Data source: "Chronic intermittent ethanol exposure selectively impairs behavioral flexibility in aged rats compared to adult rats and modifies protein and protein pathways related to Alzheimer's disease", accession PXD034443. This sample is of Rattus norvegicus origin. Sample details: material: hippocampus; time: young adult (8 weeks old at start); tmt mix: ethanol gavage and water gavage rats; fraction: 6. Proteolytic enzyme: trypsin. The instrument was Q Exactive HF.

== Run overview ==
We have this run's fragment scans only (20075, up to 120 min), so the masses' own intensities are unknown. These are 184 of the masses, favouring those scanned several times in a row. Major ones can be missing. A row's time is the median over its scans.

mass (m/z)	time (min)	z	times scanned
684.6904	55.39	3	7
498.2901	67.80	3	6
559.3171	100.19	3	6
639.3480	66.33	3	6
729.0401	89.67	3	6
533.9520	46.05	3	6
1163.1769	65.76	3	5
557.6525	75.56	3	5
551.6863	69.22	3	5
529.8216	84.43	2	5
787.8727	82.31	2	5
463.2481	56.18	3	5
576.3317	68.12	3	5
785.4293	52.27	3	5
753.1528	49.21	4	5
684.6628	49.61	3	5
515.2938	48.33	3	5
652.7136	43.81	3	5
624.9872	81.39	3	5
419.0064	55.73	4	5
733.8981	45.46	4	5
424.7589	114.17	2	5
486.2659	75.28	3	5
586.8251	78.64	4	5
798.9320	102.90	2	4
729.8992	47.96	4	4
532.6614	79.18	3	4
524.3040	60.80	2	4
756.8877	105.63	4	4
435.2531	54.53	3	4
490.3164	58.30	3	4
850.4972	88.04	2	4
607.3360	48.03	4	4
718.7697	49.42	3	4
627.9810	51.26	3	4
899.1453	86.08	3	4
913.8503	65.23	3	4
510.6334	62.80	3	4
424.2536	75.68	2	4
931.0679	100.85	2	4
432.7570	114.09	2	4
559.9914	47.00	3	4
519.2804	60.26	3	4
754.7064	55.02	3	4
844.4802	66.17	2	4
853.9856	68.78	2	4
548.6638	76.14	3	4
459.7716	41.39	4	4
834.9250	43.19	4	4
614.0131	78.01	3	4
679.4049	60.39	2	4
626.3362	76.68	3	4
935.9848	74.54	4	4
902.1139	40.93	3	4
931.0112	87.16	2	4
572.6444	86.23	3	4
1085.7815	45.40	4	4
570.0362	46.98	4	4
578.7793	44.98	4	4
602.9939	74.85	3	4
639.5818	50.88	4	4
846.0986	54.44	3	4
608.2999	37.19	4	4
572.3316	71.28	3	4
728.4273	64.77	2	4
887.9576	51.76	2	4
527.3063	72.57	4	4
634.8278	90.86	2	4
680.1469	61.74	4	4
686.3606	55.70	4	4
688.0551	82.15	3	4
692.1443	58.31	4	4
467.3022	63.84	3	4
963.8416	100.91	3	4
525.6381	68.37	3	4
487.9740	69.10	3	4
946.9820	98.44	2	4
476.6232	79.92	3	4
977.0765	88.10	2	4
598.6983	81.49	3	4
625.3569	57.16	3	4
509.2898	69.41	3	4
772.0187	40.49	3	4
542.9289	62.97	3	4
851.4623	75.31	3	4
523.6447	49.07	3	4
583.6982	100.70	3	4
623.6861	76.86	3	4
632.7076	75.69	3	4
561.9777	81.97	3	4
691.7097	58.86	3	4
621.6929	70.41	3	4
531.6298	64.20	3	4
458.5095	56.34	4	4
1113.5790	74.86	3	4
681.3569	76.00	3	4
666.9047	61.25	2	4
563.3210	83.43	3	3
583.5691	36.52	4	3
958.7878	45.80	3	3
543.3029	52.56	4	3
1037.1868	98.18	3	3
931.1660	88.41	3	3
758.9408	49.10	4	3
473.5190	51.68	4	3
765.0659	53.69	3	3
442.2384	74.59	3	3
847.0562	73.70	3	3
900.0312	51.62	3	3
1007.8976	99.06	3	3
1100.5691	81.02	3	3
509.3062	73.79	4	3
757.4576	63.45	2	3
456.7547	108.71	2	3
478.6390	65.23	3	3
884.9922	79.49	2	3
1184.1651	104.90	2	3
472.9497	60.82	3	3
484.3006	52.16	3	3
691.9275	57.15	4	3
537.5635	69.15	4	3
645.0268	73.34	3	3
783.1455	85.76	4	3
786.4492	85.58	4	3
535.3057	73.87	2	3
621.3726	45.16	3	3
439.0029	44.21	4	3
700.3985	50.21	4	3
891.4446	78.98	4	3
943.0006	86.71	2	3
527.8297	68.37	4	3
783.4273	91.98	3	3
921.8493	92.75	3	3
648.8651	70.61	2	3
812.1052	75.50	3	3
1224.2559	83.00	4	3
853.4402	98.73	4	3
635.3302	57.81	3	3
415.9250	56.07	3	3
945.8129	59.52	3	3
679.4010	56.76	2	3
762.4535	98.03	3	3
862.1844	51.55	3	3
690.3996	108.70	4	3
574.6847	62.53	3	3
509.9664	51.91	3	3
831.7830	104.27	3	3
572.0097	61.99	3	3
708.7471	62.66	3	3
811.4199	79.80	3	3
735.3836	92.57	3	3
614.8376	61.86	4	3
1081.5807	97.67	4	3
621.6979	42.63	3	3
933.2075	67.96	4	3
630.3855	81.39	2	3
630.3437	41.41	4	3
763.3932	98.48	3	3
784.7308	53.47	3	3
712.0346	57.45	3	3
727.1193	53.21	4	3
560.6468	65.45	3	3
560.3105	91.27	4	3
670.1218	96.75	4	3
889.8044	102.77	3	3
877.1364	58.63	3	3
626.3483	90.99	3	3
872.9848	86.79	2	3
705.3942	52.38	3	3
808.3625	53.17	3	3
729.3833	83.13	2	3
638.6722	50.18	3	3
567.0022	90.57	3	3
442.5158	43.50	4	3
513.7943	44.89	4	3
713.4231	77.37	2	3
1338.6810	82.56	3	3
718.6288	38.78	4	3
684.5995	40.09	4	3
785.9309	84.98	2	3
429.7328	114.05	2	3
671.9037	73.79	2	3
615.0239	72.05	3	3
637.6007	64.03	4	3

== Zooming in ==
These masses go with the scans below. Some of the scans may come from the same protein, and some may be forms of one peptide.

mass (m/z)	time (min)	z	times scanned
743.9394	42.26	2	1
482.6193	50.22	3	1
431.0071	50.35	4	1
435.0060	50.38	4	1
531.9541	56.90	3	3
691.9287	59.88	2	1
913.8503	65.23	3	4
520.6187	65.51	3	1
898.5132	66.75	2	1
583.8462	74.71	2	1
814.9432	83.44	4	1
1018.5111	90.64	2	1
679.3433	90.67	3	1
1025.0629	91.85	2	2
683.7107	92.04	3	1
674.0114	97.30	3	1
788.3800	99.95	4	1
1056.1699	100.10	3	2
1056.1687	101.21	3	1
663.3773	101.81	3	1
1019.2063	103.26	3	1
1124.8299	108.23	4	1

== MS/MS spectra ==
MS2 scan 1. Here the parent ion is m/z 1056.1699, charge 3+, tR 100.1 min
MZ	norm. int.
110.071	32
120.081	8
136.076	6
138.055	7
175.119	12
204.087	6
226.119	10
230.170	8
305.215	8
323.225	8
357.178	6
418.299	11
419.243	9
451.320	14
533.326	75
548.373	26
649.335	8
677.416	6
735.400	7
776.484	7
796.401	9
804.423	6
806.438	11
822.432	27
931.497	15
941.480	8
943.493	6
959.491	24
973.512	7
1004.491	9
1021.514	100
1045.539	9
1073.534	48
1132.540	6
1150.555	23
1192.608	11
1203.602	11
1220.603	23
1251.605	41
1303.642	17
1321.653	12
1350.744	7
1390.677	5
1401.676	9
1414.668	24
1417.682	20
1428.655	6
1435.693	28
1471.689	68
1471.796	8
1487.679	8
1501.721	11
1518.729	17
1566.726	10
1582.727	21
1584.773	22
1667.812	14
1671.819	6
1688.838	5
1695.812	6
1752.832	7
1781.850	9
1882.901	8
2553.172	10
Assignments:
m/z 110.07: immonium H
m/z 120.08: immonium F
m/z 136.08: immonium Y
m/z 175.12: y1
m/z 226.12: int PQ
m/z 305.22: cleaved tag
m/z 418.30: b1
m/z 419.24: y3
m/z 533.33: b2
m/z 649.34: y5
m/z 735.40: b3
m/z 796.40: y6
m/z 804.42: b4-H2O
m/z 822.43: b4
m/z 931.50: a5
m/z 941.48: b5-H2O
m/z 959.49: b5
m/z 1004.49: y8-NH3
m/z 1021.51: y8
m/z 1045.54: a6
m/z 1073.53: b6
m/z 1132.54: y9-H2O
m/z 1150.56: y9
m/z 1192.61: a7
m/z 1220.60: b7
m/z 1251.61: y10
m/z 1303.64: b8-H2O
m/z 1321.65: b8
m/z 1414.67: y11
m/z 1417.68: b9-H2O
m/z 1435.69: b9
m/z 1471.69: y12
m/z 1487.68: b22-H2O++
m/z 1518.73: b10-CH4SO
m/z 1582.73: b10
m/z 1584.77: y13
m/z 1667.81: a11
m/z 1688.84: b12-CH4SO
m/z 1695.81: b11
m/z 1752.83: b12
m/z 1781.85: y15-CH4SO
m/z 1882.90: y16-CH4SO
Interpretation: (+304.21)-LDW(+15.99)SHNFTNM(+15.99)LGYTEPQFTELMR
Match confidence: firm
Protein: a variant or close relative of Citrate synthase, mitochondrial (Cs, Q8VHF5)

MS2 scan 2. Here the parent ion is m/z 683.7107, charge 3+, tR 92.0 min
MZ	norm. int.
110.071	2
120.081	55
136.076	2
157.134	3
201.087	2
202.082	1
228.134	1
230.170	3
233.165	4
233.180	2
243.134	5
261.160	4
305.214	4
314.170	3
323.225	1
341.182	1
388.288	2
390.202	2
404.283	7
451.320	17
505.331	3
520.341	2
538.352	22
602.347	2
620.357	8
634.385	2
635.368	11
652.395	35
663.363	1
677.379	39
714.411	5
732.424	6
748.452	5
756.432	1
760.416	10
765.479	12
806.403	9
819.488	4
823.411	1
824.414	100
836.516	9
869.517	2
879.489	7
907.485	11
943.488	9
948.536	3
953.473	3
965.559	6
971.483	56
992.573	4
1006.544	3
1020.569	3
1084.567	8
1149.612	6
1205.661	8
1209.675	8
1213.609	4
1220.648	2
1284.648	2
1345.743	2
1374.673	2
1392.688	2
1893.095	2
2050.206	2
Assignments:
m/z 120.08: immonium F
m/z 201.09: int EA
m/z 202.08: int NS
m/z 228.13: int LN
m/z 233.17: int FL-CO
m/z 243.13: int LE
m/z 261.16: int FL
m/z 305.21: cleaved tag
m/z 314.17: int LEA
m/z 390.20: int FLE
m/z 404.28: b1
m/z 451.32: y1
m/z 505.33: b2
m/z 520.34: y2-H2O
m/z 538.35: y2
m/z 602.35: b3-H2O
m/z 620.36: b3
m/z 634.39: y3-H2O
m/z 635.37: y3-NH3
m/z 652.40: y3
m/z 677.38: b4
m/z 748.45: y4-NH3
m/z 760.42: b5-CH4SO
m/z 765.48: y4
m/z 806.40: b5-H2O
m/z 819.49: y5-NH3
m/z 824.41: b5
m/z 836.52: y5
m/z 907.49: b6-CH4SO
m/z 943.49: a6
m/z 948.54: y6-NH3
m/z 953.47: b6-H2O
m/z 965.56: y6
m/z 971.48: b6
m/z 1020.57: b7-CH4SO
m/z 1084.57: b7
m/z 1149.61: b8-CH4SO
m/z 1213.61: b8
m/z 1220.65: b9-CH4SO
m/z 1284.65: b9
Interpretation: (+304.21)-VTDGM(+15.99)FLEALNSK(+304.21)
Match confidence: firm
Protein: Unconventional myosin-Id (Myo1d, Q63357)

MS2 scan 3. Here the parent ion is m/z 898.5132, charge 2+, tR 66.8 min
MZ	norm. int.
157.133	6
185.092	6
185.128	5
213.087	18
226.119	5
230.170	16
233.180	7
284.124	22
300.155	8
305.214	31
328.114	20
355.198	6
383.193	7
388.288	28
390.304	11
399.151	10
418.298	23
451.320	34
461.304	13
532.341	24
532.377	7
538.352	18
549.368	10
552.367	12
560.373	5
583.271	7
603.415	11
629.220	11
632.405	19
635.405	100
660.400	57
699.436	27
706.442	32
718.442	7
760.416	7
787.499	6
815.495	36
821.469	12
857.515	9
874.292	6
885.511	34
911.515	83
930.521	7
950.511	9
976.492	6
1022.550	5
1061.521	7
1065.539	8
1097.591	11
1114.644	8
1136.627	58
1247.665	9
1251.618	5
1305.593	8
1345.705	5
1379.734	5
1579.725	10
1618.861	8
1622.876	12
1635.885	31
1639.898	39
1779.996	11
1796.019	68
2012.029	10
Assignments:
m/z 305.21: cleaved tag
m/z 390.30: a1
m/z 418.30: b1
m/z 451.32: y1
m/z 532.34: b2
m/z 552.37: y2
m/z 632.41: a3
m/z 660.40: b3
m/z 699.44: y3
m/z 857.52: a5
m/z 885.51: b5
m/z 911.52: y5
m/z 1022.55: y6-NH3
m/z 1097.59: b7
m/z 1136.63: y7
m/z 1247.67: y8-NH3
m/z 1345.71: b9
m/z 1796.02: prec
Interpretation: (+304.21)-LNQPQPDFTK(+304.21)
Match confidence: firm
Protein: Unconventional myosin-Id (Myo1d, Q63357)

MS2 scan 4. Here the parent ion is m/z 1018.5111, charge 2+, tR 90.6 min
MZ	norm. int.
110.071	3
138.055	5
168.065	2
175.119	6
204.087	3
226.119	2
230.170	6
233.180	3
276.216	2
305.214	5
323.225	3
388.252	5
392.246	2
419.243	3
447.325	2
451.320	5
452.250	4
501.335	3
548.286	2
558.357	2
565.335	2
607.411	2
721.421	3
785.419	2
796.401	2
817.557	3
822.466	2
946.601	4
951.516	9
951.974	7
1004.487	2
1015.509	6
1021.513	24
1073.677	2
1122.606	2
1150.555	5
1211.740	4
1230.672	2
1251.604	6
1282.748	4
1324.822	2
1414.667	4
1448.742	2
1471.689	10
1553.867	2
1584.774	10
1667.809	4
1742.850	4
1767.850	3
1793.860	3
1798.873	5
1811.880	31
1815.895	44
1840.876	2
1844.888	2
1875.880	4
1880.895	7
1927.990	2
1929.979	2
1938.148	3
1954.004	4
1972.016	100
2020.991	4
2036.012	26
Against scan 1, the neutral mass is about 1130.48 Da lighter. The peaks in common include that scan's y3, y6, y8, y9, y10, y11, y12 and y13. Moved by the same mass: scan 1's b10 to 452.25 (b1 here), b11 to 565.34 (b2 here).
Assignments:
m/z 175.12: y1
m/z 305.21: cleaved tag
m/z 419.24: y3
m/z 452.25: b1
m/z 501.34: b2-CH4SO
m/z 548.29: y4
m/z 558.36: b3-CH4SO
m/z 565.34: b2
m/z 721.42: b4-CH4SO
m/z 785.42: b4
m/z 796.40: y6
m/z 822.47: b5-CH4SO
m/z 951.52: b6-CH4SO
m/z 1004.49: y8-NH3
m/z 1015.51: b6
m/z 1021.51: y8
m/z 1150.56: y9
m/z 1251.60: y10
m/z 1414.67: y11
m/z 1471.69: y12
m/z 1584.77: y13
m/z 1844.89: b13-NH3
m/z 2036.01: prec
Interpretation: (+304.21)-M(+15.99)LGYTEPQFTELMR
Match confidence: firm
Protein: a variant or close relative of Citrate synthase, mitochondrial (Cs, Q8VHF5)

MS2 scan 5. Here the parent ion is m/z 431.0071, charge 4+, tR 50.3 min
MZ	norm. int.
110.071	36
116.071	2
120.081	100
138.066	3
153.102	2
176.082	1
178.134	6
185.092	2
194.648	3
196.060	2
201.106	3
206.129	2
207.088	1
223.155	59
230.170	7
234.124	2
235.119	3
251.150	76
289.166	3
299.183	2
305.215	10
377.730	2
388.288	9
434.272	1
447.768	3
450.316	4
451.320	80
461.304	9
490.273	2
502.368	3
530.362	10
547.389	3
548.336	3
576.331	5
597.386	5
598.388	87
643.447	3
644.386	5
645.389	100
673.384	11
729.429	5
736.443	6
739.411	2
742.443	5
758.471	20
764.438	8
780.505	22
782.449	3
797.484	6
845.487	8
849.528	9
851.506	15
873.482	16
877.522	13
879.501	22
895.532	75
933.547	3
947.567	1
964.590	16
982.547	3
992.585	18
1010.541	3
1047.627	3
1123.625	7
Assignments:
m/z 110.07: immonium H
m/z 120.08: immonium F
m/z 223.16: a2
m/z 251.15: b2
m/z 299.18: b5+++
m/z 305.22: cleaved tag
m/z 451.32: y1
m/z 502.37: int PK(+304.21)-CO
m/z 530.36: int PK(+304.21)
m/z 548.34: int K(+304.21)D
m/z 598.39: y2
m/z 643.45: int LPK(+304.21)
m/z 645.39: int PK(+304.21)D
m/z 729.43: y3
m/z 742.44: int PK(+304.21)DP
m/z 758.47: int LPK(+304.21)D
m/z 780.51: b4
m/z 873.48: int PK(+304.21)DPM
m/z 877.52: b5-H2O
m/z 895.53: b5
m/z 964.59: a6
m/z 992.59: b6
m/z 1123.63: b7
Interpretation: HLPK(+304.21)DPMFK(+304.21)
Match confidence: firm
Protein: Citrate synthase, mitochondrial (Cs, Q8VHF5)

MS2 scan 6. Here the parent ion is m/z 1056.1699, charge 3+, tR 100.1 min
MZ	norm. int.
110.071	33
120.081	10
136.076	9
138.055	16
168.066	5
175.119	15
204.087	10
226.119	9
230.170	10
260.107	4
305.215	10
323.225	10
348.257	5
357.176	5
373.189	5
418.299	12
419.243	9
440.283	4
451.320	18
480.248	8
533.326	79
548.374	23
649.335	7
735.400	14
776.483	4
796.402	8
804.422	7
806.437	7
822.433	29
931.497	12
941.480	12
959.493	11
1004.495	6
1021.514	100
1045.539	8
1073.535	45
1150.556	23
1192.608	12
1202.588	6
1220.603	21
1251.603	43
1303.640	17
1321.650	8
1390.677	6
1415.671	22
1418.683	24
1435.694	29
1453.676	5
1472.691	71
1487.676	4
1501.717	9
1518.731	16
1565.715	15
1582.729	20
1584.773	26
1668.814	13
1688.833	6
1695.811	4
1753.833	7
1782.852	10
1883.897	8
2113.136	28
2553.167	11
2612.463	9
The same precursor as scan 1 and at about the same time. The peaks in common include that scan's y1, y3, y5, y6, y8, y9, y10 and y13.
Assignments:
m/z 110.07: immonium H
m/z 120.08: immonium F
m/z 136.08: immonium Y
m/z 175.12: y1
m/z 226.12: int PQ
m/z 305.22: cleaved tag
m/z 373.19: int PQF
m/z 418.30: b1
m/z 419.24: y3
m/z 480.25: b5++
m/z 533.33: b2
m/z 649.34: y5
m/z 735.40: b3
m/z 796.40: y6
m/z 804.42: b4-H2O
m/z 822.43: b4
m/z 931.50: a5
m/z 941.48: b5-H2O
m/z 959.49: b5
m/z 1004.50: y8-NH3
m/z 1021.51: y8
m/z 1045.54: a6
m/z 1073.54: b6
m/z 1150.56: y9
m/z 1192.61: a7
m/z 1202.59: b7-H2O
m/z 1220.60: b7
m/z 1251.60: y10
m/z 1303.64: b8-H2O
m/z 1321.65: b8
m/z 1435.69: b9
m/z 1453.68: y12-H2O
m/z 1518.73: b10-CH4SO
m/z 1565.72: b10-NH3
m/z 1582.73: b10
m/z 1584.77: y13
m/z 1688.83: b12-CH4SO
m/z 1695.81: b11
Interpretation: (+304.21)-LDW(+15.99)SHNFTNM(+15.99)LGYTEPQFTELMR
Match confidence: good
Protein: a variant or close relative of Citrate synthase, mitochondrial (Cs, Q8VHF5)

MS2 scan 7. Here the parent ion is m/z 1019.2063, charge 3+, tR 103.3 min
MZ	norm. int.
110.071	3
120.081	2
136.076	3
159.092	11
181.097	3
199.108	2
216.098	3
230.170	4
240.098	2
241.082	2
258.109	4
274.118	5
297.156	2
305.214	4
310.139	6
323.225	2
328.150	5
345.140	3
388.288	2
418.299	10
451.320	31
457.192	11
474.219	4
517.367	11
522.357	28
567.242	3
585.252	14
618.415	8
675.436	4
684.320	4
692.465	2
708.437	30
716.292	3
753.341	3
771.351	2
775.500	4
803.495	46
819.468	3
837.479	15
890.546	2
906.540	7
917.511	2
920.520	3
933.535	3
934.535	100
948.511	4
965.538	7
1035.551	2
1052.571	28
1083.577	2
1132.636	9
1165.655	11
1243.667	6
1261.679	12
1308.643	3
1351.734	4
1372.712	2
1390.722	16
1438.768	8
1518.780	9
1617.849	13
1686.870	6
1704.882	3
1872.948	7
Assignments:
m/z 159.09: immonium W
m/z 181.10: int PT-H2O
m/z 199.11: int PT
m/z 216.10: int SQ
m/z 240.10: int EQ-H2O
m/z 258.11: int EQ
m/z 274.12: int SW
m/z 305.21: cleaved tag
m/z 310.14: int PTE-H2O
m/z 328.15: int PTE
m/z 345.14: int SQE
m/z 418.30: b1
m/z 451.32: y1
m/z 457.19: int PTEE
m/z 517.37: b2
m/z 522.36: y2
m/z 585.25: int PTEEQ
m/z 618.42: b3
m/z 675.44: b4
m/z 684.32: int PTEEQV
m/z 708.44: y3
m/z 775.50: a5
m/z 803.50: b5
m/z 819.47: y4-H2O
m/z 837.48: y4
m/z 906.54: a6
m/z 917.51: b6-NH3
m/z 934.54: b6
m/z 948.51: y5-NH3
m/z 965.54: y5
m/z 1035.55: y6-NH3
m/z 1052.57: y6
m/z 1132.64: b8
m/z 1165.66: y7
m/z 1243.67: b9-H2O
m/z 1261.68: b9
m/z 1351.73: y8
m/z 1372.71: b10-H2O
m/z 1390.72: b10
m/z 1438.77: y9
m/z 1518.78: b11
m/z 1617.85: b12
m/z 1686.87: b13-H2O
m/z 1704.88: b13
m/z 1872.95: b14-H2O
Interpretation: (+304.21)-LVTGQMPTEEQVSWLSQEWAK(+304.21)
Match confidence: firm
Protein: Citrate synthase, mitochondrial (Cs, Q8VHF5)

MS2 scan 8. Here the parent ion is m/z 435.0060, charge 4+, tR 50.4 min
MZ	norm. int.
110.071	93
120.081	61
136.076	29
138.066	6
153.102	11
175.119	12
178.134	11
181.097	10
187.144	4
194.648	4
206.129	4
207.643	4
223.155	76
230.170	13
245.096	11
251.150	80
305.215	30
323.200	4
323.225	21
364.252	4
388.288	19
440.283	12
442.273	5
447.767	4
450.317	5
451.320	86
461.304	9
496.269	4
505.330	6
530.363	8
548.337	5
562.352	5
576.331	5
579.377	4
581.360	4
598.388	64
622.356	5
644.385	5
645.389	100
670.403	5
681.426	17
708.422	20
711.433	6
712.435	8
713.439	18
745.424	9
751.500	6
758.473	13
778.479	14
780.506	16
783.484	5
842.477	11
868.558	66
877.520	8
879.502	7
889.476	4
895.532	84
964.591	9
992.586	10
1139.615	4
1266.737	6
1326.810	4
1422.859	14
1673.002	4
Against scan 5, the neutral mass is about 16.00 Da heavier. Recurring here: that scan's b2, b4, b5, b6, y1 and y2. Shifted by that mass: that scan's b7 to 1139.62, y3 to 745.42.
Assignments:
m/z 110.07: immonium H
m/z 120.08: immonium F
m/z 223.16: a2
m/z 245.10: int PM(+15.99)
m/z 251.15: b2
m/z 305.22: cleaved tag
m/z 451.32: y1
m/z 530.36: int PK(+304.21)
m/z 548.34: int K(+304.21)D
m/z 581.36: y2-NH3
m/z 598.39: y2
m/z 645.39: int PK(+304.21)D
m/z 681.43: y3-CH4SO
m/z 745.42: y3
m/z 758.47: int LPK(+304.21)D
m/z 778.48: y4-CH4SO
m/z 780.51: b4
m/z 842.48: y4
m/z 877.52: b5-H2O
m/z 889.48: int PK(+304.21)DPM(+15.99)
m/z 895.53: b5
m/z 964.59: a6
m/z 992.59: b6
m/z 1139.62: b7
m/z 1422.86: y7-CH4SO
Interpretation: HLPK(+304.21)DPM(+15.99)FK(+304.21)
Match confidence: firm
Protein: Citrate synthase, mitochondrial (Cs, Q8VHF5)

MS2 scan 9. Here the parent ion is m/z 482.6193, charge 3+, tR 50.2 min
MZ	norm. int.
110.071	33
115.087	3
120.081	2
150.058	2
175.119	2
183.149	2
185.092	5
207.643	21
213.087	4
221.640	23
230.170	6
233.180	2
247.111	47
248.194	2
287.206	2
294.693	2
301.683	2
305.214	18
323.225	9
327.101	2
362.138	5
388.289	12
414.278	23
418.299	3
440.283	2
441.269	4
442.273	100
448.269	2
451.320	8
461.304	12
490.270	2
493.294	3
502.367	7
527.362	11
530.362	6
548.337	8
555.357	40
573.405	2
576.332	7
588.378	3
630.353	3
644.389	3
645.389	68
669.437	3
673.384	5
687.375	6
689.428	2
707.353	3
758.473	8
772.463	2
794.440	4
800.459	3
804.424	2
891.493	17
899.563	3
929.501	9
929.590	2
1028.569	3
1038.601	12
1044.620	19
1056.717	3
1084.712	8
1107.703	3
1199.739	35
Assignments:
m/z 110.07: immonium H
m/z 150.06: y1
m/z 185.09: int DP-CO
m/z 213.09: int DP
m/z 221.64: b1++
m/z 247.11: y2
m/z 305.21: cleaved tag
m/z 362.14: y3
m/z 414.28: a1
m/z 442.27: b1
m/z 502.37: int PK(+304.21)-CO
m/z 527.36: a2
m/z 530.36: int PK(+304.21)
m/z 548.34: int K(+304.21)D
m/z 555.36: b2
m/z 645.39: int PK(+304.21)D
m/z 758.47: int LPK(+304.21)D
m/z 794.44: y4
m/z 891.49: y5
m/z 1056.72: a4
m/z 1084.71: b4
m/z 1199.74: b5
Interpretation: (+304.21)-HLPK(+304.21)DPM
Match confidence: firm
Protein: Citrate synthase, mitochondrial (Cs, Q8VHF5)

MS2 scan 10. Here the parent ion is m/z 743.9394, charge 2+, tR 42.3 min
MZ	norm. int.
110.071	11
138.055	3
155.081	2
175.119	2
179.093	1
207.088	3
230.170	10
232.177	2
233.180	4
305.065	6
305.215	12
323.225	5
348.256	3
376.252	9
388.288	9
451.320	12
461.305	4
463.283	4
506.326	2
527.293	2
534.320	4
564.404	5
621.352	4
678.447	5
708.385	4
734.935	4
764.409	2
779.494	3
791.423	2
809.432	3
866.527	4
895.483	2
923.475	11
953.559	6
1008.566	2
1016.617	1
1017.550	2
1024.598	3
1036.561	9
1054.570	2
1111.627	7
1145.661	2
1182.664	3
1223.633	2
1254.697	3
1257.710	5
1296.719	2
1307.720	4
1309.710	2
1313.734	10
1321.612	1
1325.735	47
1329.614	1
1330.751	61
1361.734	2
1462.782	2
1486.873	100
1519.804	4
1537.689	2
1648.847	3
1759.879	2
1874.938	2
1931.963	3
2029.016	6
Assignments:
m/z 305.22: cleaved tag
m/z 348.26: a1
m/z 376.25: b1
m/z 451.32: y1
m/z 463.28: b2
m/z 506.33: a3
m/z 534.32: b3
m/z 564.40: y2
m/z 621.35: b4
m/z 678.45: y3
m/z 708.39: b5
m/z 734.94: prec-H2O++
m/z 779.49: y4
m/z 791.42: b6-H2O
m/z 809.43: b6
m/z 866.53: y5
m/z 895.48: a7
m/z 923.48: b7
m/z 953.56: y6
m/z 1008.57: a8
m/z 1024.60: y7
m/z 1036.56: b8
m/z 1111.63: y8
m/z 1486.87: prec
Interpretation: (+304.21)-ASASSTNLK(+304.21)
Match confidence: firm
Protein: Citrate synthase, mitochondrial (Cs, Q8VHF5)

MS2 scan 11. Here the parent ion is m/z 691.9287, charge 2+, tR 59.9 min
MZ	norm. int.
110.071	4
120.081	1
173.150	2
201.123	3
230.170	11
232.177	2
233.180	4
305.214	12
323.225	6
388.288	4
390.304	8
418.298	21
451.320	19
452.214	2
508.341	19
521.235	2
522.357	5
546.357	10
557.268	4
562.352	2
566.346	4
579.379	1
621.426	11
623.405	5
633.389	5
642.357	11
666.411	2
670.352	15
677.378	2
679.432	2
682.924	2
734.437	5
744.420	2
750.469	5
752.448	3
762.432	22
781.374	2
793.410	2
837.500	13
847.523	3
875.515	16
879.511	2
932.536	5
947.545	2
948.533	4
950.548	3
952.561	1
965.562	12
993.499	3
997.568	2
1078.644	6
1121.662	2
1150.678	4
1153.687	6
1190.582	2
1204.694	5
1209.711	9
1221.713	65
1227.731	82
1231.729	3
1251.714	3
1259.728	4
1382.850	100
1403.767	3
Assignments:
m/z 305.21: cleaved tag
m/z 390.30: a1
m/z 418.30: b1
m/z 451.32: y1
m/z 508.34: y2
m/z 546.36: b2
m/z 621.43: y3
m/z 633.39: b3
m/z 682.92: prec-H2O++
m/z 734.44: a4
m/z 744.42: b4-H2O
m/z 750.47: y4
m/z 762.43: b4
m/z 837.50: y5
m/z 847.52: a5
m/z 875.52: b5
m/z 932.54: b6
m/z 947.55: y6-H2O
m/z 948.53: y6-NH3
m/z 965.56: y6
m/z 1382.85: prec
Interpretation: (+304.21)-LQSEIGK(+304.21)
Match confidence: firm
Protein: Calcium/calmodulin-dependent protein kinase kinase 1 (Camkk1, P97756)

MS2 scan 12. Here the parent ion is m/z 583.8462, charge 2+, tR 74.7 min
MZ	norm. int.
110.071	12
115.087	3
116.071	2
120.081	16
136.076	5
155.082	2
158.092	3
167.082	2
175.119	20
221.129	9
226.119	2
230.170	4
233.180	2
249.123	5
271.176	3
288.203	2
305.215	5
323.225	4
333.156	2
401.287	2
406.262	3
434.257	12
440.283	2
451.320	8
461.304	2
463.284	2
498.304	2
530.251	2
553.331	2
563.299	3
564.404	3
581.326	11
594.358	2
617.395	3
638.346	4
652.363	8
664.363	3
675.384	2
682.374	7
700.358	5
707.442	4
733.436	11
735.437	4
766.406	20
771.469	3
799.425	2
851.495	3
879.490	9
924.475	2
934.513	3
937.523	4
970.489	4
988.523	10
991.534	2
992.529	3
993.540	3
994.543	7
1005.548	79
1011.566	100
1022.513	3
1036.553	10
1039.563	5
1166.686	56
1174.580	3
Assignments:
m/z 120.08: immonium F
m/z 158.09: y1-NH3
m/z 175.12: y1
m/z 271.18: y2-NH3
m/z 288.20: y2
m/z 305.22: cleaved tag
m/z 333.16: int FAN
m/z 401.29: y3
m/z 406.26: a1
m/z 434.26: b1
m/z 498.30: y4-NH3
m/z 553.33: a2
m/z 581.33: b2
m/z 652.36: b3
m/z 733.44: y6
m/z 766.41: b4
m/z 851.50: a5
m/z 879.49: b5
m/z 1166.69: prec
Interpretation: (+304.21)-EFANLIR
Match confidence: firm
Protein: Transmembrane and coiled-coil domain family 3 (Tmcc3, A0ABK0LNJ4)

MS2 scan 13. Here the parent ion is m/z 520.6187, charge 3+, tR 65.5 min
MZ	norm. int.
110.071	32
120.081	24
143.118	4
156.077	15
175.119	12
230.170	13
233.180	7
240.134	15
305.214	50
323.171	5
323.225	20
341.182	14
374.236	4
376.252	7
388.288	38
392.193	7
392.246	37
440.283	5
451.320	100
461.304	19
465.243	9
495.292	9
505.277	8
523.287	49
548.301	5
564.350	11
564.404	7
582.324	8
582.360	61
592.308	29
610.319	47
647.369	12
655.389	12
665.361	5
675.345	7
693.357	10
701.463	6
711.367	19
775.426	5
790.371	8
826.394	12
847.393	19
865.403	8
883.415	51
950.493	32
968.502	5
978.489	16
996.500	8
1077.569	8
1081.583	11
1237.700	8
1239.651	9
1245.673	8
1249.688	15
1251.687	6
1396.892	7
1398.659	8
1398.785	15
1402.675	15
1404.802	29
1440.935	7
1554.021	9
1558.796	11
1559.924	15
Assignments: none
Interpretation: no reliable match

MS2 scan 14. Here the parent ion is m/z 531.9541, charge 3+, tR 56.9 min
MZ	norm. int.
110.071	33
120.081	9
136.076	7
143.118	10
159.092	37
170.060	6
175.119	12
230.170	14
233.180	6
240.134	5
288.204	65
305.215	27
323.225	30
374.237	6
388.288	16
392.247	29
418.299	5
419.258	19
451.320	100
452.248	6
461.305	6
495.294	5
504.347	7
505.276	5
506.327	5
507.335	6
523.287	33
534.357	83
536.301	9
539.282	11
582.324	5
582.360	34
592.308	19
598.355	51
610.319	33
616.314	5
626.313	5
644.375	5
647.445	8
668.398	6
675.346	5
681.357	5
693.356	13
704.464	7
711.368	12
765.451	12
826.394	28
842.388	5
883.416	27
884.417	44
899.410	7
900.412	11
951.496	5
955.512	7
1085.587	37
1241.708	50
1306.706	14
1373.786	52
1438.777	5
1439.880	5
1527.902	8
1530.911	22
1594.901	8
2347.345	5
Assignments:
m/z 305.22: cleaved tag
m/z 392.25: b1
m/z 451.32: y1
m/z 495.29: a2
m/z 505.28: b2-H2O
m/z 523.29: b2
m/z 534.36: y2-CH4SO
m/z 582.32: a3
m/z 592.31: b3-H2O
m/z 598.36: y2
m/z 610.32: b3
m/z 647.45: y3-CH4SO
m/z 693.36: b4-H2O
m/z 704.46: y4-CH4SO
m/z 711.37: b4
m/z 826.39: b5
m/z 883.42: b6
Interpretation: (+304.21)-SMSTDGLM(+15.99)K(+304.21)
Match confidence: firm
Protein: Citrate synthase, mitochondrial (Cs, Q8VHF5)

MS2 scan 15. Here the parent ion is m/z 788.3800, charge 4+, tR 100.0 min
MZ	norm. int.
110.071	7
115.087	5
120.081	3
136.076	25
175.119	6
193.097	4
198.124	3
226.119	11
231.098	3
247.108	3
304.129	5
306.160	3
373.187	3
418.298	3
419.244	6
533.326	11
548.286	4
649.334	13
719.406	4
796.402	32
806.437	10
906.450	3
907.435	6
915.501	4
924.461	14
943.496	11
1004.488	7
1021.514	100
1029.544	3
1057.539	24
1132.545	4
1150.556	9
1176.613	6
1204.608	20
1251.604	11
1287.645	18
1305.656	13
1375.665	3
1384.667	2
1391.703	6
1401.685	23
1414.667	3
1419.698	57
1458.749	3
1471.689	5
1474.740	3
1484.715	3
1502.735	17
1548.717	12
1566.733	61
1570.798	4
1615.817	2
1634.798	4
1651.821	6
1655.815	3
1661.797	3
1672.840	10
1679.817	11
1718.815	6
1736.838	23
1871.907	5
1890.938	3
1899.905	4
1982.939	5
Compared with scan 1, the neutral mass is about 16.00 Da lighter. Shared peaks include scan 1's y3, y5, y6, y8, y9, y10, y11 and y12. Moved by the same mass: that scan's b3 to 719.41, b4 to 806.44, b5 to 943.50, b6 to 1057.54, b7 to 1204.61.
Assignments:
m/z 110.07: immonium H
m/z 120.08: immonium F
m/z 136.08: immonium Y
m/z 175.12: y1
m/z 198.12: int PQ-CO
m/z 226.12: int PQ
m/z 231.10: int TE
m/z 306.16: y2
m/z 373.19: int PQF
m/z 418.30: b1
m/z 419.24: y3
m/z 533.33: b2
m/z 548.29: y4
m/z 649.33: y5
m/z 719.41: b3
m/z 796.40: y6
m/z 806.44: b4
m/z 906.45: y7-H2O
m/z 907.44: y7-NH3
m/z 915.50: a5
m/z 924.46: y7
m/z 943.50: b5
m/z 1004.49: y8-NH3
m/z 1021.51: y8
m/z 1029.54: a6
m/z 1057.54: b6
m/z 1132.55: y9-H2O
m/z 1150.56: y9
m/z 1176.61: a7
m/z 1204.61: b7
m/z 1251.60: y10
m/z 1287.65: b8-H2O
m/z 1305.66: b8
m/z 1391.70: a9
m/z 1401.69: b9-H2O
m/z 1414.67: y11
m/z 1419.70: b9
m/z 1471.69: y12
m/z 1502.74: b10-CH4SO
m/z 1548.72: b10-H2O
m/z 1566.73: b10
m/z 1615.82: b11-CH4SO
m/z 1651.82: a11
m/z 1661.80: b11-H2O
m/z 1672.84: b12-CH4SO
m/z 1679.82: b11
m/z 1718.82: b12-H2O
m/z 1736.84: b12
m/z 1871.91: a13
m/z 1899.91: b13
m/z 1982.94: b14-H2O
Interpretation: (+304.21)-LDWSHNFTNM(+15.99)LGYTEPQFTELMR
Match confidence: firm
Protein: a variant or close relative of Citrate synthase, mitochondrial (Cs, Q8VHF5)

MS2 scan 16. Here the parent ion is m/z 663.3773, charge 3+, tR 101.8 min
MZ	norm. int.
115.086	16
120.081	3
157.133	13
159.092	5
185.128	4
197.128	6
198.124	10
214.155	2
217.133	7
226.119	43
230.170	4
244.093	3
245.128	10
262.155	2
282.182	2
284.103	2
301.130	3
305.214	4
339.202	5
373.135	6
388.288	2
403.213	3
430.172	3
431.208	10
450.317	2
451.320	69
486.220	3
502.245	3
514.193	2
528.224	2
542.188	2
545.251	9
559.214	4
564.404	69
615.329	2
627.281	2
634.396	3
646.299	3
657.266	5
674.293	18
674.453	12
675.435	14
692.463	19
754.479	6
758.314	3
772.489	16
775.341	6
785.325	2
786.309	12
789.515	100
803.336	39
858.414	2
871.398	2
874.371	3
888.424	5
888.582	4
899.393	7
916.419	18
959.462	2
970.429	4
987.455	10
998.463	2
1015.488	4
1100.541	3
Assignments:
m/z 120.08: immonium F
m/z 157.13: a2
m/z 159.09: immonium W
m/z 185.13: b2
m/z 197.13: int VP
m/z 198.12: int PQ-CO
m/z 217.13: int PF-CO
m/z 226.12: int PQ
m/z 244.09: int NE
m/z 245.13: int PF
m/z 282.18: b3
m/z 301.13: int WN
m/z 305.21: cleaved tag
m/z 339.20: int PQI
m/z 373.14: int NEE
m/z 430.17: int WNE
m/z 431.21: int PFW
m/z 451.32: y1
m/z 486.22: int NEEI
m/z 545.25: int PFWN
m/z 559.21: int WNEE
m/z 564.40: y2
m/z 615.33: b5
m/z 674.29: int PFWNE
m/z 674.45: y3-H2O
m/z 675.44: y3-NH3
m/z 692.46: y3
m/z 772.49: y4-NH3
m/z 789.52: y4
m/z 803.34: int PFWNEE
m/z 858.41: b7
m/z 888.58: y5
m/z 959.46: a8
m/z 970.43: b8-NH3
m/z 987.46: b8
m/z 1100.54: b9
Interpretation: ALPFWNEEIVPQIK(+304.21)
Match confidence: firm
Protein: Phosphoglycerate mutase 1 (Pgam1, P25113)

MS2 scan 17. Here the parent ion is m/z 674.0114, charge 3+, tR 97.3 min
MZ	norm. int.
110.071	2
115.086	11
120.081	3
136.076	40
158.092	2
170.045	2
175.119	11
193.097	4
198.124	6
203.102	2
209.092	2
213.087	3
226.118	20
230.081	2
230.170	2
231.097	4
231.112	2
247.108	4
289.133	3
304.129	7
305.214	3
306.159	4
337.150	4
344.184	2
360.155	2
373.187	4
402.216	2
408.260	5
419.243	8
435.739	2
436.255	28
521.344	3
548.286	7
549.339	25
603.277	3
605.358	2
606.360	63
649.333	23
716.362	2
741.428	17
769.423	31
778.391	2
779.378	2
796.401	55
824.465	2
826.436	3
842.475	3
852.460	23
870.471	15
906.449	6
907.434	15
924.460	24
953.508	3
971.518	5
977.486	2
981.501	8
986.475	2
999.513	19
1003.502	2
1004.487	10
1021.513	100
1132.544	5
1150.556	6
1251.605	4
Compared with scan 4, this peptide measures about 16.00 Da lighter. Recurring here: scan 4's y1, y3, y4, y6, y8, y9 and y10. Shifted by that mass: that scan's b1 to 436.26, b2 to 549.34, b4 to 769.42, b6 to 999.51.
Assignments:
m/z 120.08: immonium F
m/z 136.08: immonium Y
m/z 158.09: y1-NH3
m/z 175.12: y1
m/z 198.12: int PQ-CO
m/z 203.10: int TE-CO
m/z 213.09: int TE-H2O
m/z 226.12: int PQ
m/z 231.10: int TE
m/z 289.13: y2-NH3
m/z 305.21: cleaved tag
m/z 306.16: y2
m/z 344.18: int TEL
m/z 373.19: int PQF
m/z 402.22: y3-NH3
m/z 408.26: a1
m/z 419.24: y3
m/z 436.26: b1
m/z 521.34: a2
m/z 548.29: y4
m/z 549.34: b2
m/z 603.28: int PQFTE
m/z 606.36: b3
m/z 649.33: y5
m/z 716.36: int PQFTEL
m/z 741.43: a4
m/z 769.42: b4
m/z 778.39: y6-H2O
m/z 779.38: y6-NH3
m/z 796.40: y6
m/z 842.48: a5
m/z 852.46: b5-H2O
m/z 870.47: b5
m/z 906.45: y7-H2O
m/z 907.43: y7-NH3
m/z 924.46: y7
m/z 971.52: a6
m/z 981.50: b6-H2O
m/z 999.51: b6
m/z 1003.50: y8-H2O
m/z 1004.49: y8-NH3
m/z 1021.51: y8
m/z 1132.54: y9-H2O
m/z 1150.56: y9
m/z 1251.61: y10
Interpretation: (+304.21)-MLGYTEPQFTELMR
Match confidence: firm
Protein: a variant or close relative of Citrate synthase, mitochondrial (Cs, Q8VHF5)

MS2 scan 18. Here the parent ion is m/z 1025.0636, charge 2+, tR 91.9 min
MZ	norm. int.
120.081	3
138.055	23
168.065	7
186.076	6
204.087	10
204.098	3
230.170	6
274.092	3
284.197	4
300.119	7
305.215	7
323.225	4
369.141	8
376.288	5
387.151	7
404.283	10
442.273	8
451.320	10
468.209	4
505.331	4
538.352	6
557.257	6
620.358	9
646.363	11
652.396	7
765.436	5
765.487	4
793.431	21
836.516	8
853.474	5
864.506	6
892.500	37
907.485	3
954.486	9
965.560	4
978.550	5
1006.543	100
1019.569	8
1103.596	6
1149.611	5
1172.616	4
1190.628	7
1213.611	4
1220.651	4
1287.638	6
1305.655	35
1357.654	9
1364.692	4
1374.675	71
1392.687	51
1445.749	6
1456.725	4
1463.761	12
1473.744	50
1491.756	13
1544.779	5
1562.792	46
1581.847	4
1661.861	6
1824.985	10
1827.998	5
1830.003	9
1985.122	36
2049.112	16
The same neutral mass as scan 2, at another charge and at about the same time. The peaks in common include that scan's b3, b8, y1, y2, y3, y4, y5 and y6.
Assignments:
m/z 120.08: immonium F
m/z 305.22: cleaved tag
m/z 376.29: a1
m/z 404.28: b1
m/z 451.32: y1
m/z 505.33: b2
m/z 538.35: y2
m/z 620.36: b3
m/z 652.40: y3
m/z 765.49: y4
m/z 836.52: y5
m/z 907.49: b6-CH4SO
m/z 965.56: y6
m/z 1149.61: b8-CH4SO
m/z 1213.61: b8
m/z 1220.65: b9-CH4SO
m/z 1581.85: y12-CH4SO
m/z 2049.11: prec
Interpretation: (+304.21)-VTDGM(+15.99)FLEALNSK(+304.21)
Match confidence: good
Protein: Unconventional myosin-Id (Myo1d, Q63357)

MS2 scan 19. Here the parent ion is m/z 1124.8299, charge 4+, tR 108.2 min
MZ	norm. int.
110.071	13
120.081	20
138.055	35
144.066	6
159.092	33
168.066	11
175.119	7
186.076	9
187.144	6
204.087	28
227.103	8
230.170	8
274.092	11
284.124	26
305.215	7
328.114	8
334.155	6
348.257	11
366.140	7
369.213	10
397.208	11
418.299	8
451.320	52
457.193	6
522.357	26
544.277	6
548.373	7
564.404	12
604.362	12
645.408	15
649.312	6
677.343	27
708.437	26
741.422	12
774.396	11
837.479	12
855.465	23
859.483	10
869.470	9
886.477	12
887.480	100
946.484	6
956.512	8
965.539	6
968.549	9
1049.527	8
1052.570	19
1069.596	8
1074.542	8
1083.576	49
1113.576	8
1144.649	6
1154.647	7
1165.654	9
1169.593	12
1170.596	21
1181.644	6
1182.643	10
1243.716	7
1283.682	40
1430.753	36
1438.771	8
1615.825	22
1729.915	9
Against scan 7, the neutral mass is about 1440.69 Da heavier. Shared peaks include scan 7's y1, y2, y3, y4, y5, y6, y7 and y9.
Assignments:
m/z 120.08: immonium F
m/z 159.09: immonium W
m/z 227.10: int EP
m/z 284.12: int PEG
m/z 305.22: cleaved tag
m/z 334.16: int FW
m/z 397.21: int LPEG
m/z 451.32: y1
m/z 457.19: int PTEE
m/z 522.36: y2
m/z 544.28: int PEGLF
m/z 677.34: b4
m/z 708.44: y3
m/z 774.40: b5
m/z 837.48: y4
m/z 859.48: a6
m/z 869.47: b6-H2O
m/z 887.48: b6
m/z 965.54: y5
m/z 1052.57: y6
m/z 1113.58: b8
m/z 1165.65: y7
m/z 1170.60: b9
m/z 1283.68: b10
m/z 1430.75: b11
m/z 1438.77: y9
m/z 1729.92: b13
Interpretation: (+304.21)-GGEEPLPEGLFWLLVTGQM(+15.99)PTEEQVSWLSQEWAK(+304.21)
Match confidence: good
Protein: Citrate synthase, mitochondrial (Cs, Q8VHF5)

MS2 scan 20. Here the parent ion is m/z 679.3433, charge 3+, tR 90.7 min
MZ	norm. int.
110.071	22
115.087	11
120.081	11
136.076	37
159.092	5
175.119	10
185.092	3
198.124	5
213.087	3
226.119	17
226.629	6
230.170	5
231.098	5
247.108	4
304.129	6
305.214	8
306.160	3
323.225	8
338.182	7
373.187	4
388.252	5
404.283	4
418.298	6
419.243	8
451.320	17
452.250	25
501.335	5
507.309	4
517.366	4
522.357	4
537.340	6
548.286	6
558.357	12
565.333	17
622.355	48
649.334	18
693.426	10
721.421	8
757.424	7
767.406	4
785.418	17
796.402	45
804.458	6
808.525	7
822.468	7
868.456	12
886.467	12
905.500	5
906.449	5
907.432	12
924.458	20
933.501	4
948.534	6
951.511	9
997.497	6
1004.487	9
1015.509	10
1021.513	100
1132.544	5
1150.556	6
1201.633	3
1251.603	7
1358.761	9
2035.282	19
Same neutral mass as scan 4, at another charge and at about the same time. Recurring here: that scan's b6, y1, y3, y4, y6, y8, y9 and y10.
Assignments:
m/z 120.08: immonium F
m/z 136.08: immonium Y
m/z 175.12: y1
m/z 198.12: int PQ-CO
m/z 213.09: int TE-H2O
m/z 226.12: int PQ
m/z 231.10: int TE
m/z 305.21: cleaved tag
m/z 306.16: y2
m/z 373.19: int PQF
m/z 419.24: y3
m/z 452.25: b1
m/z 501.34: b2-CH4SO
m/z 537.34: a2
m/z 548.29: y4
m/z 558.36: b3-CH4SO
m/z 565.33: b2
m/z 622.36: b3
m/z 649.33: y5
m/z 721.42: b4-CH4SO
m/z 757.42: a4
m/z 767.41: b4-H2O
m/z 785.42: b4
m/z 796.40: y6
m/z 822.47: b5-CH4SO
m/z 868.46: b5-H2O
m/z 886.47: b5
m/z 906.45: y7-H2O
m/z 907.43: y7-NH3
m/z 924.46: y7
m/z 951.51: b6-CH4SO
m/z 997.50: b6-H2O
m/z 1004.49: y8-NH3
m/z 1015.51: b6
m/z 1021.51: y8
m/z 1132.54: y9-H2O
m/z 1150.56: y9
m/z 1251.60: y10
Interpretation: (+304.21)-M(+15.99)LGYTEPQFTELMR
Match confidence: firm
Protein: a variant or close relative of Citrate synthase, mitochondrial (Cs, Q8VHF5)

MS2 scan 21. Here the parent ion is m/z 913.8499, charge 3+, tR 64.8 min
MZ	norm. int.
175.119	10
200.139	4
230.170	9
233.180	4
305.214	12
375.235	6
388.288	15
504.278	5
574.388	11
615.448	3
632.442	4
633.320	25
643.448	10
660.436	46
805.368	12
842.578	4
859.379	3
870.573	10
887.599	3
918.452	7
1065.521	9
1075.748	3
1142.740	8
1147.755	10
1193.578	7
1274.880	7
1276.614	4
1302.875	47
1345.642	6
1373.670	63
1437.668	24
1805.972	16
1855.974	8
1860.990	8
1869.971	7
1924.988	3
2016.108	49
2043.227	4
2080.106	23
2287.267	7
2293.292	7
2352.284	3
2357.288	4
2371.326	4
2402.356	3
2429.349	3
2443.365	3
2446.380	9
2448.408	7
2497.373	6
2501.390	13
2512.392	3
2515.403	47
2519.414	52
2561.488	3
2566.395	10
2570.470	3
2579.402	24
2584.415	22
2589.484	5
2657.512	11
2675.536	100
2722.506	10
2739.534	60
Assignments:
m/z 175.12: y1
m/z 200.14: a2
m/z 305.21: cleaved tag
m/z 375.24: y3
m/z 504.28: y4
m/z 632.44: a3
m/z 633.32: y5
m/z 643.45: int LK(+304.21)P
m/z 660.44: b3
m/z 805.37: y7
m/z 842.58: a5
m/z 870.57: b5
m/z 918.45: y8
m/z 1065.52: y9
m/z 1075.75: int K(+304.21)PIK(+304.21)
m/z 1193.58: y10
m/z 1274.88: a6
m/z 1276.61: y11-CH4SO
m/z 1302.88: b6
m/z 1373.67: y12-CH4SO
m/z 1437.67: y12
m/z 1805.97: y13-CH4SO
m/z 1869.97: y13
m/z 2016.11: y15-CH4SO
m/z 2043.23: b13-CH4SO
m/z 2080.11: y15
m/z 2402.36: b16-CH4SO
m/z 2448.41: y16-CH4SO
m/z 2512.39: y16
m/z 2561.49: y17-CH4SO
m/z 2739.53: prec
Interpretation: NLK(+304.21)PIK(+304.21)PM(+15.99)QFLGDEETVR
Match confidence: good
Protein: Phosphoglycerate mutase 1 (Pgam1, P25113)

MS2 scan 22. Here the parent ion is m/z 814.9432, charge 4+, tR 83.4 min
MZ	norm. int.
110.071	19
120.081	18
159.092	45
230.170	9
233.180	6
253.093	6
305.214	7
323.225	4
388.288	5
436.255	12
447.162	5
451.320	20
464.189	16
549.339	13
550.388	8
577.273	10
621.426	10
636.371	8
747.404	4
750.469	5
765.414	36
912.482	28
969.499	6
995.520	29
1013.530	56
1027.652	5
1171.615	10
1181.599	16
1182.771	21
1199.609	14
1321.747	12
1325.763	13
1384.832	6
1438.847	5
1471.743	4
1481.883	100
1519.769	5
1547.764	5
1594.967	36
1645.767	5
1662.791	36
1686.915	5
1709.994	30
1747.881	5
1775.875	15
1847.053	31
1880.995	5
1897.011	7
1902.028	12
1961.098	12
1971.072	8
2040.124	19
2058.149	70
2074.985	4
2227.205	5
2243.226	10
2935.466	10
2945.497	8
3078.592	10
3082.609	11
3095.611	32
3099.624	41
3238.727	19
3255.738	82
Assignments:
m/z 110.07: immonium H
m/z 120.08: immonium F
m/z 159.09: immonium W
m/z 253.09: int HD
m/z 305.21: cleaved tag
m/z 436.26: b1
m/z 451.32: y1
m/z 464.19: int PNHD
m/z 549.34: b2
m/z 550.39: y2
m/z 577.27: int PNHDL
m/z 621.43: y3
m/z 636.37: b3
m/z 747.40: b4-H2O
m/z 750.47: y4
m/z 765.41: b4
m/z 912.48: b5
m/z 995.52: b6-H2O
m/z 1013.53: b6
m/z 1171.62: a7
m/z 1181.60: b7-H2O
m/z 1182.77: y5
m/z 1199.61: b7
m/z 1384.83: y7
m/z 1481.88: y8
m/z 1519.77: a10
m/z 1547.76: b10
m/z 1594.97: y9
m/z 1645.77: b11-NH3
m/z 1662.79: b11
m/z 1709.99: y10
m/z 1747.88: a12
m/z 1775.88: b12
m/z 1847.05: y11
m/z 1961.10: y12
m/z 2040.12: y13-H2O
m/z 2058.15: y13
m/z 2074.99: b15
m/z 2227.21: y14-NH3
Interpretation: (+304.21)-MISEFTWPNHDLPSDK(+304.21)EAVK(+304.21)
Match confidence: firm
Protein: Unconventional myosin-Id (Myo1d, Q63357)

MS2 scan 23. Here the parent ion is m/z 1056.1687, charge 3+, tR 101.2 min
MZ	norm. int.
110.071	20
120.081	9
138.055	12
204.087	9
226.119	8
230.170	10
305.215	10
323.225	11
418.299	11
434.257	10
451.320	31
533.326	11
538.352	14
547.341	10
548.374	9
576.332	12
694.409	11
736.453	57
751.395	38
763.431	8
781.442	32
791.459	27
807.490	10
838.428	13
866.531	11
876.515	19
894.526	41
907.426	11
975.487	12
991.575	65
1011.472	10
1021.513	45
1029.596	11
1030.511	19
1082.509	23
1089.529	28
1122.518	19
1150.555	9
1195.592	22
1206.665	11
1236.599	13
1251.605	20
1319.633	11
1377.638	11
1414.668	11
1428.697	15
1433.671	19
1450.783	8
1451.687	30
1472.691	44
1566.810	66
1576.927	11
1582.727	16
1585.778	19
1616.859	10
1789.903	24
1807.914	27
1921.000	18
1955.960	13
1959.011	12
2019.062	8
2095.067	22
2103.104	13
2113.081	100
Same precursor as scan 1. A modification may sit on another residue here, which would move the fragments between the two sites. The peaks in common include scan 1's b1, b2, b10, y8, y9, y10 and y11.
Assignments:
m/z 110.07: immonium H
m/z 120.08: immonium F
m/z 305.22: cleaved tag
m/z 418.30: b1
m/z 533.33: b2
m/z 751.40: b3
m/z 838.43: b4
m/z 907.43: y7-NH3
m/z 975.49: b5
m/z 1021.51: y8
m/z 1089.53: b6
m/z 1150.56: y9
m/z 1236.60: b7
m/z 1251.61: y10
m/z 1319.63: b8-H2O
m/z 1414.67: y11
m/z 1433.67: b9-H2O
m/z 1451.69: b9
m/z 1582.73: b10
Interpretation: (+304.21)-LDW(+31.99)SHNFTNMLGYTEPQFTELMR
Match confidence: good
Protein: a variant or close relative of Citrate synthase, mitochondrial (Cs, Q8VHF5)

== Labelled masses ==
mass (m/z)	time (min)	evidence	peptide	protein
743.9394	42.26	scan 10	(+304.21)-ASASSTNLK(+304.21)	Cs
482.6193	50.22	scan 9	(+304.21)-HLPK(+304.21)DPM	Cs
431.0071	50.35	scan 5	HLPK(+304.21)DPMFK(+304.21)	Cs
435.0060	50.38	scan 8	HLPK(+304.21)DPM(+15.99)FK(+304.21)	Cs
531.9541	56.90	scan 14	(+304.21)-SMSTDGLM(+15.99)K(+304.21)	Cs
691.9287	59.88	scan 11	(+304.21)-LQSEIGK(+304.21)	Camkk1
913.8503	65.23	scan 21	NLK(+304.21)PIK(+304.21)PM(+15.99)QFLGDEETVR	Pgam1
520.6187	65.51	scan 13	no label	-
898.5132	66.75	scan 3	(+304.21)-LNQPQPDFTK(+304.21)	Myo1d
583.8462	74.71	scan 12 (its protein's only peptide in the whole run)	(+304.21)-EFANLIR	Tmcc3 (rests on one peptide)
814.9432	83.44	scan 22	(+304.21)-MISEFTWPNHDLPSDK(+304.21)EAVK(+304.21)	Myo1d
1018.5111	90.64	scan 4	(+304.21)-M(+15.99)LGYTEPQFTELMR	a variant or close relative of Cs
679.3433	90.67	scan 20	(+304.21)-M(+15.99)LGYTEPQFTELMR	a variant or close relative of Cs
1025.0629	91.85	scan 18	(+304.21)-VTDGM(+15.99)FLEALNSK(+304.21)	Myo1d
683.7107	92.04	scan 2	(+304.21)-VTDGM(+15.99)FLEALNSK(+304.21)	Myo1d
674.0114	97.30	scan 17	(+304.21)-MLGYTEPQFTELMR	a variant or close relative of Cs
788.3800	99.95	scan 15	(+304.21)-LDWSHNFTNM(+15.99)LGYTEPQFTELMR	a variant or close relative of Cs
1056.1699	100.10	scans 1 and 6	(+304.21)-LDW(+15.99)SHNFTNM(+15.99)LGYTEPQFTELMR	a variant or close relative of Cs
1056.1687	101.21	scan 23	(+304.21)-LDW(+31.99)SHNFTNMLGYTEPQFTELMR	a variant or close relative of Cs
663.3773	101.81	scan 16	ALPFWNEEIVPQIK(+304.21)	Pgam1
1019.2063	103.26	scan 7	(+304.21)-LVTGQMPTEEQVSWLSQEWAK(+304.21)	Cs
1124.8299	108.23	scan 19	(+304.21)-GGEEPLPEGLFWLLVTGQM(+15.99)PTEEQVSWLSQEWAK(+304.21)	Cs

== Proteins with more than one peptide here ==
- Scans 1, 4, 5, 6, 7, 8, 9, 10, 14, 15, 17, 19, 20 and 23: 8 peptides of Citrate synthase, mitochondrial (Cs, Q8VHF5) or of its close relatives.
- Scans 2, 3, 18 and 22: 3 peptides of Unconventional myosin-Id (Myo1d, Q63357). These scans cover residues 466-478, 641-660 and 985-994 of its 1006 residues.
- Scans 16 and 21: 2 peptides of Phosphoglycerate mutase 1 (Pgam1, P25113). These scans cover residues 163-176 and 223-240 of its 254 residues.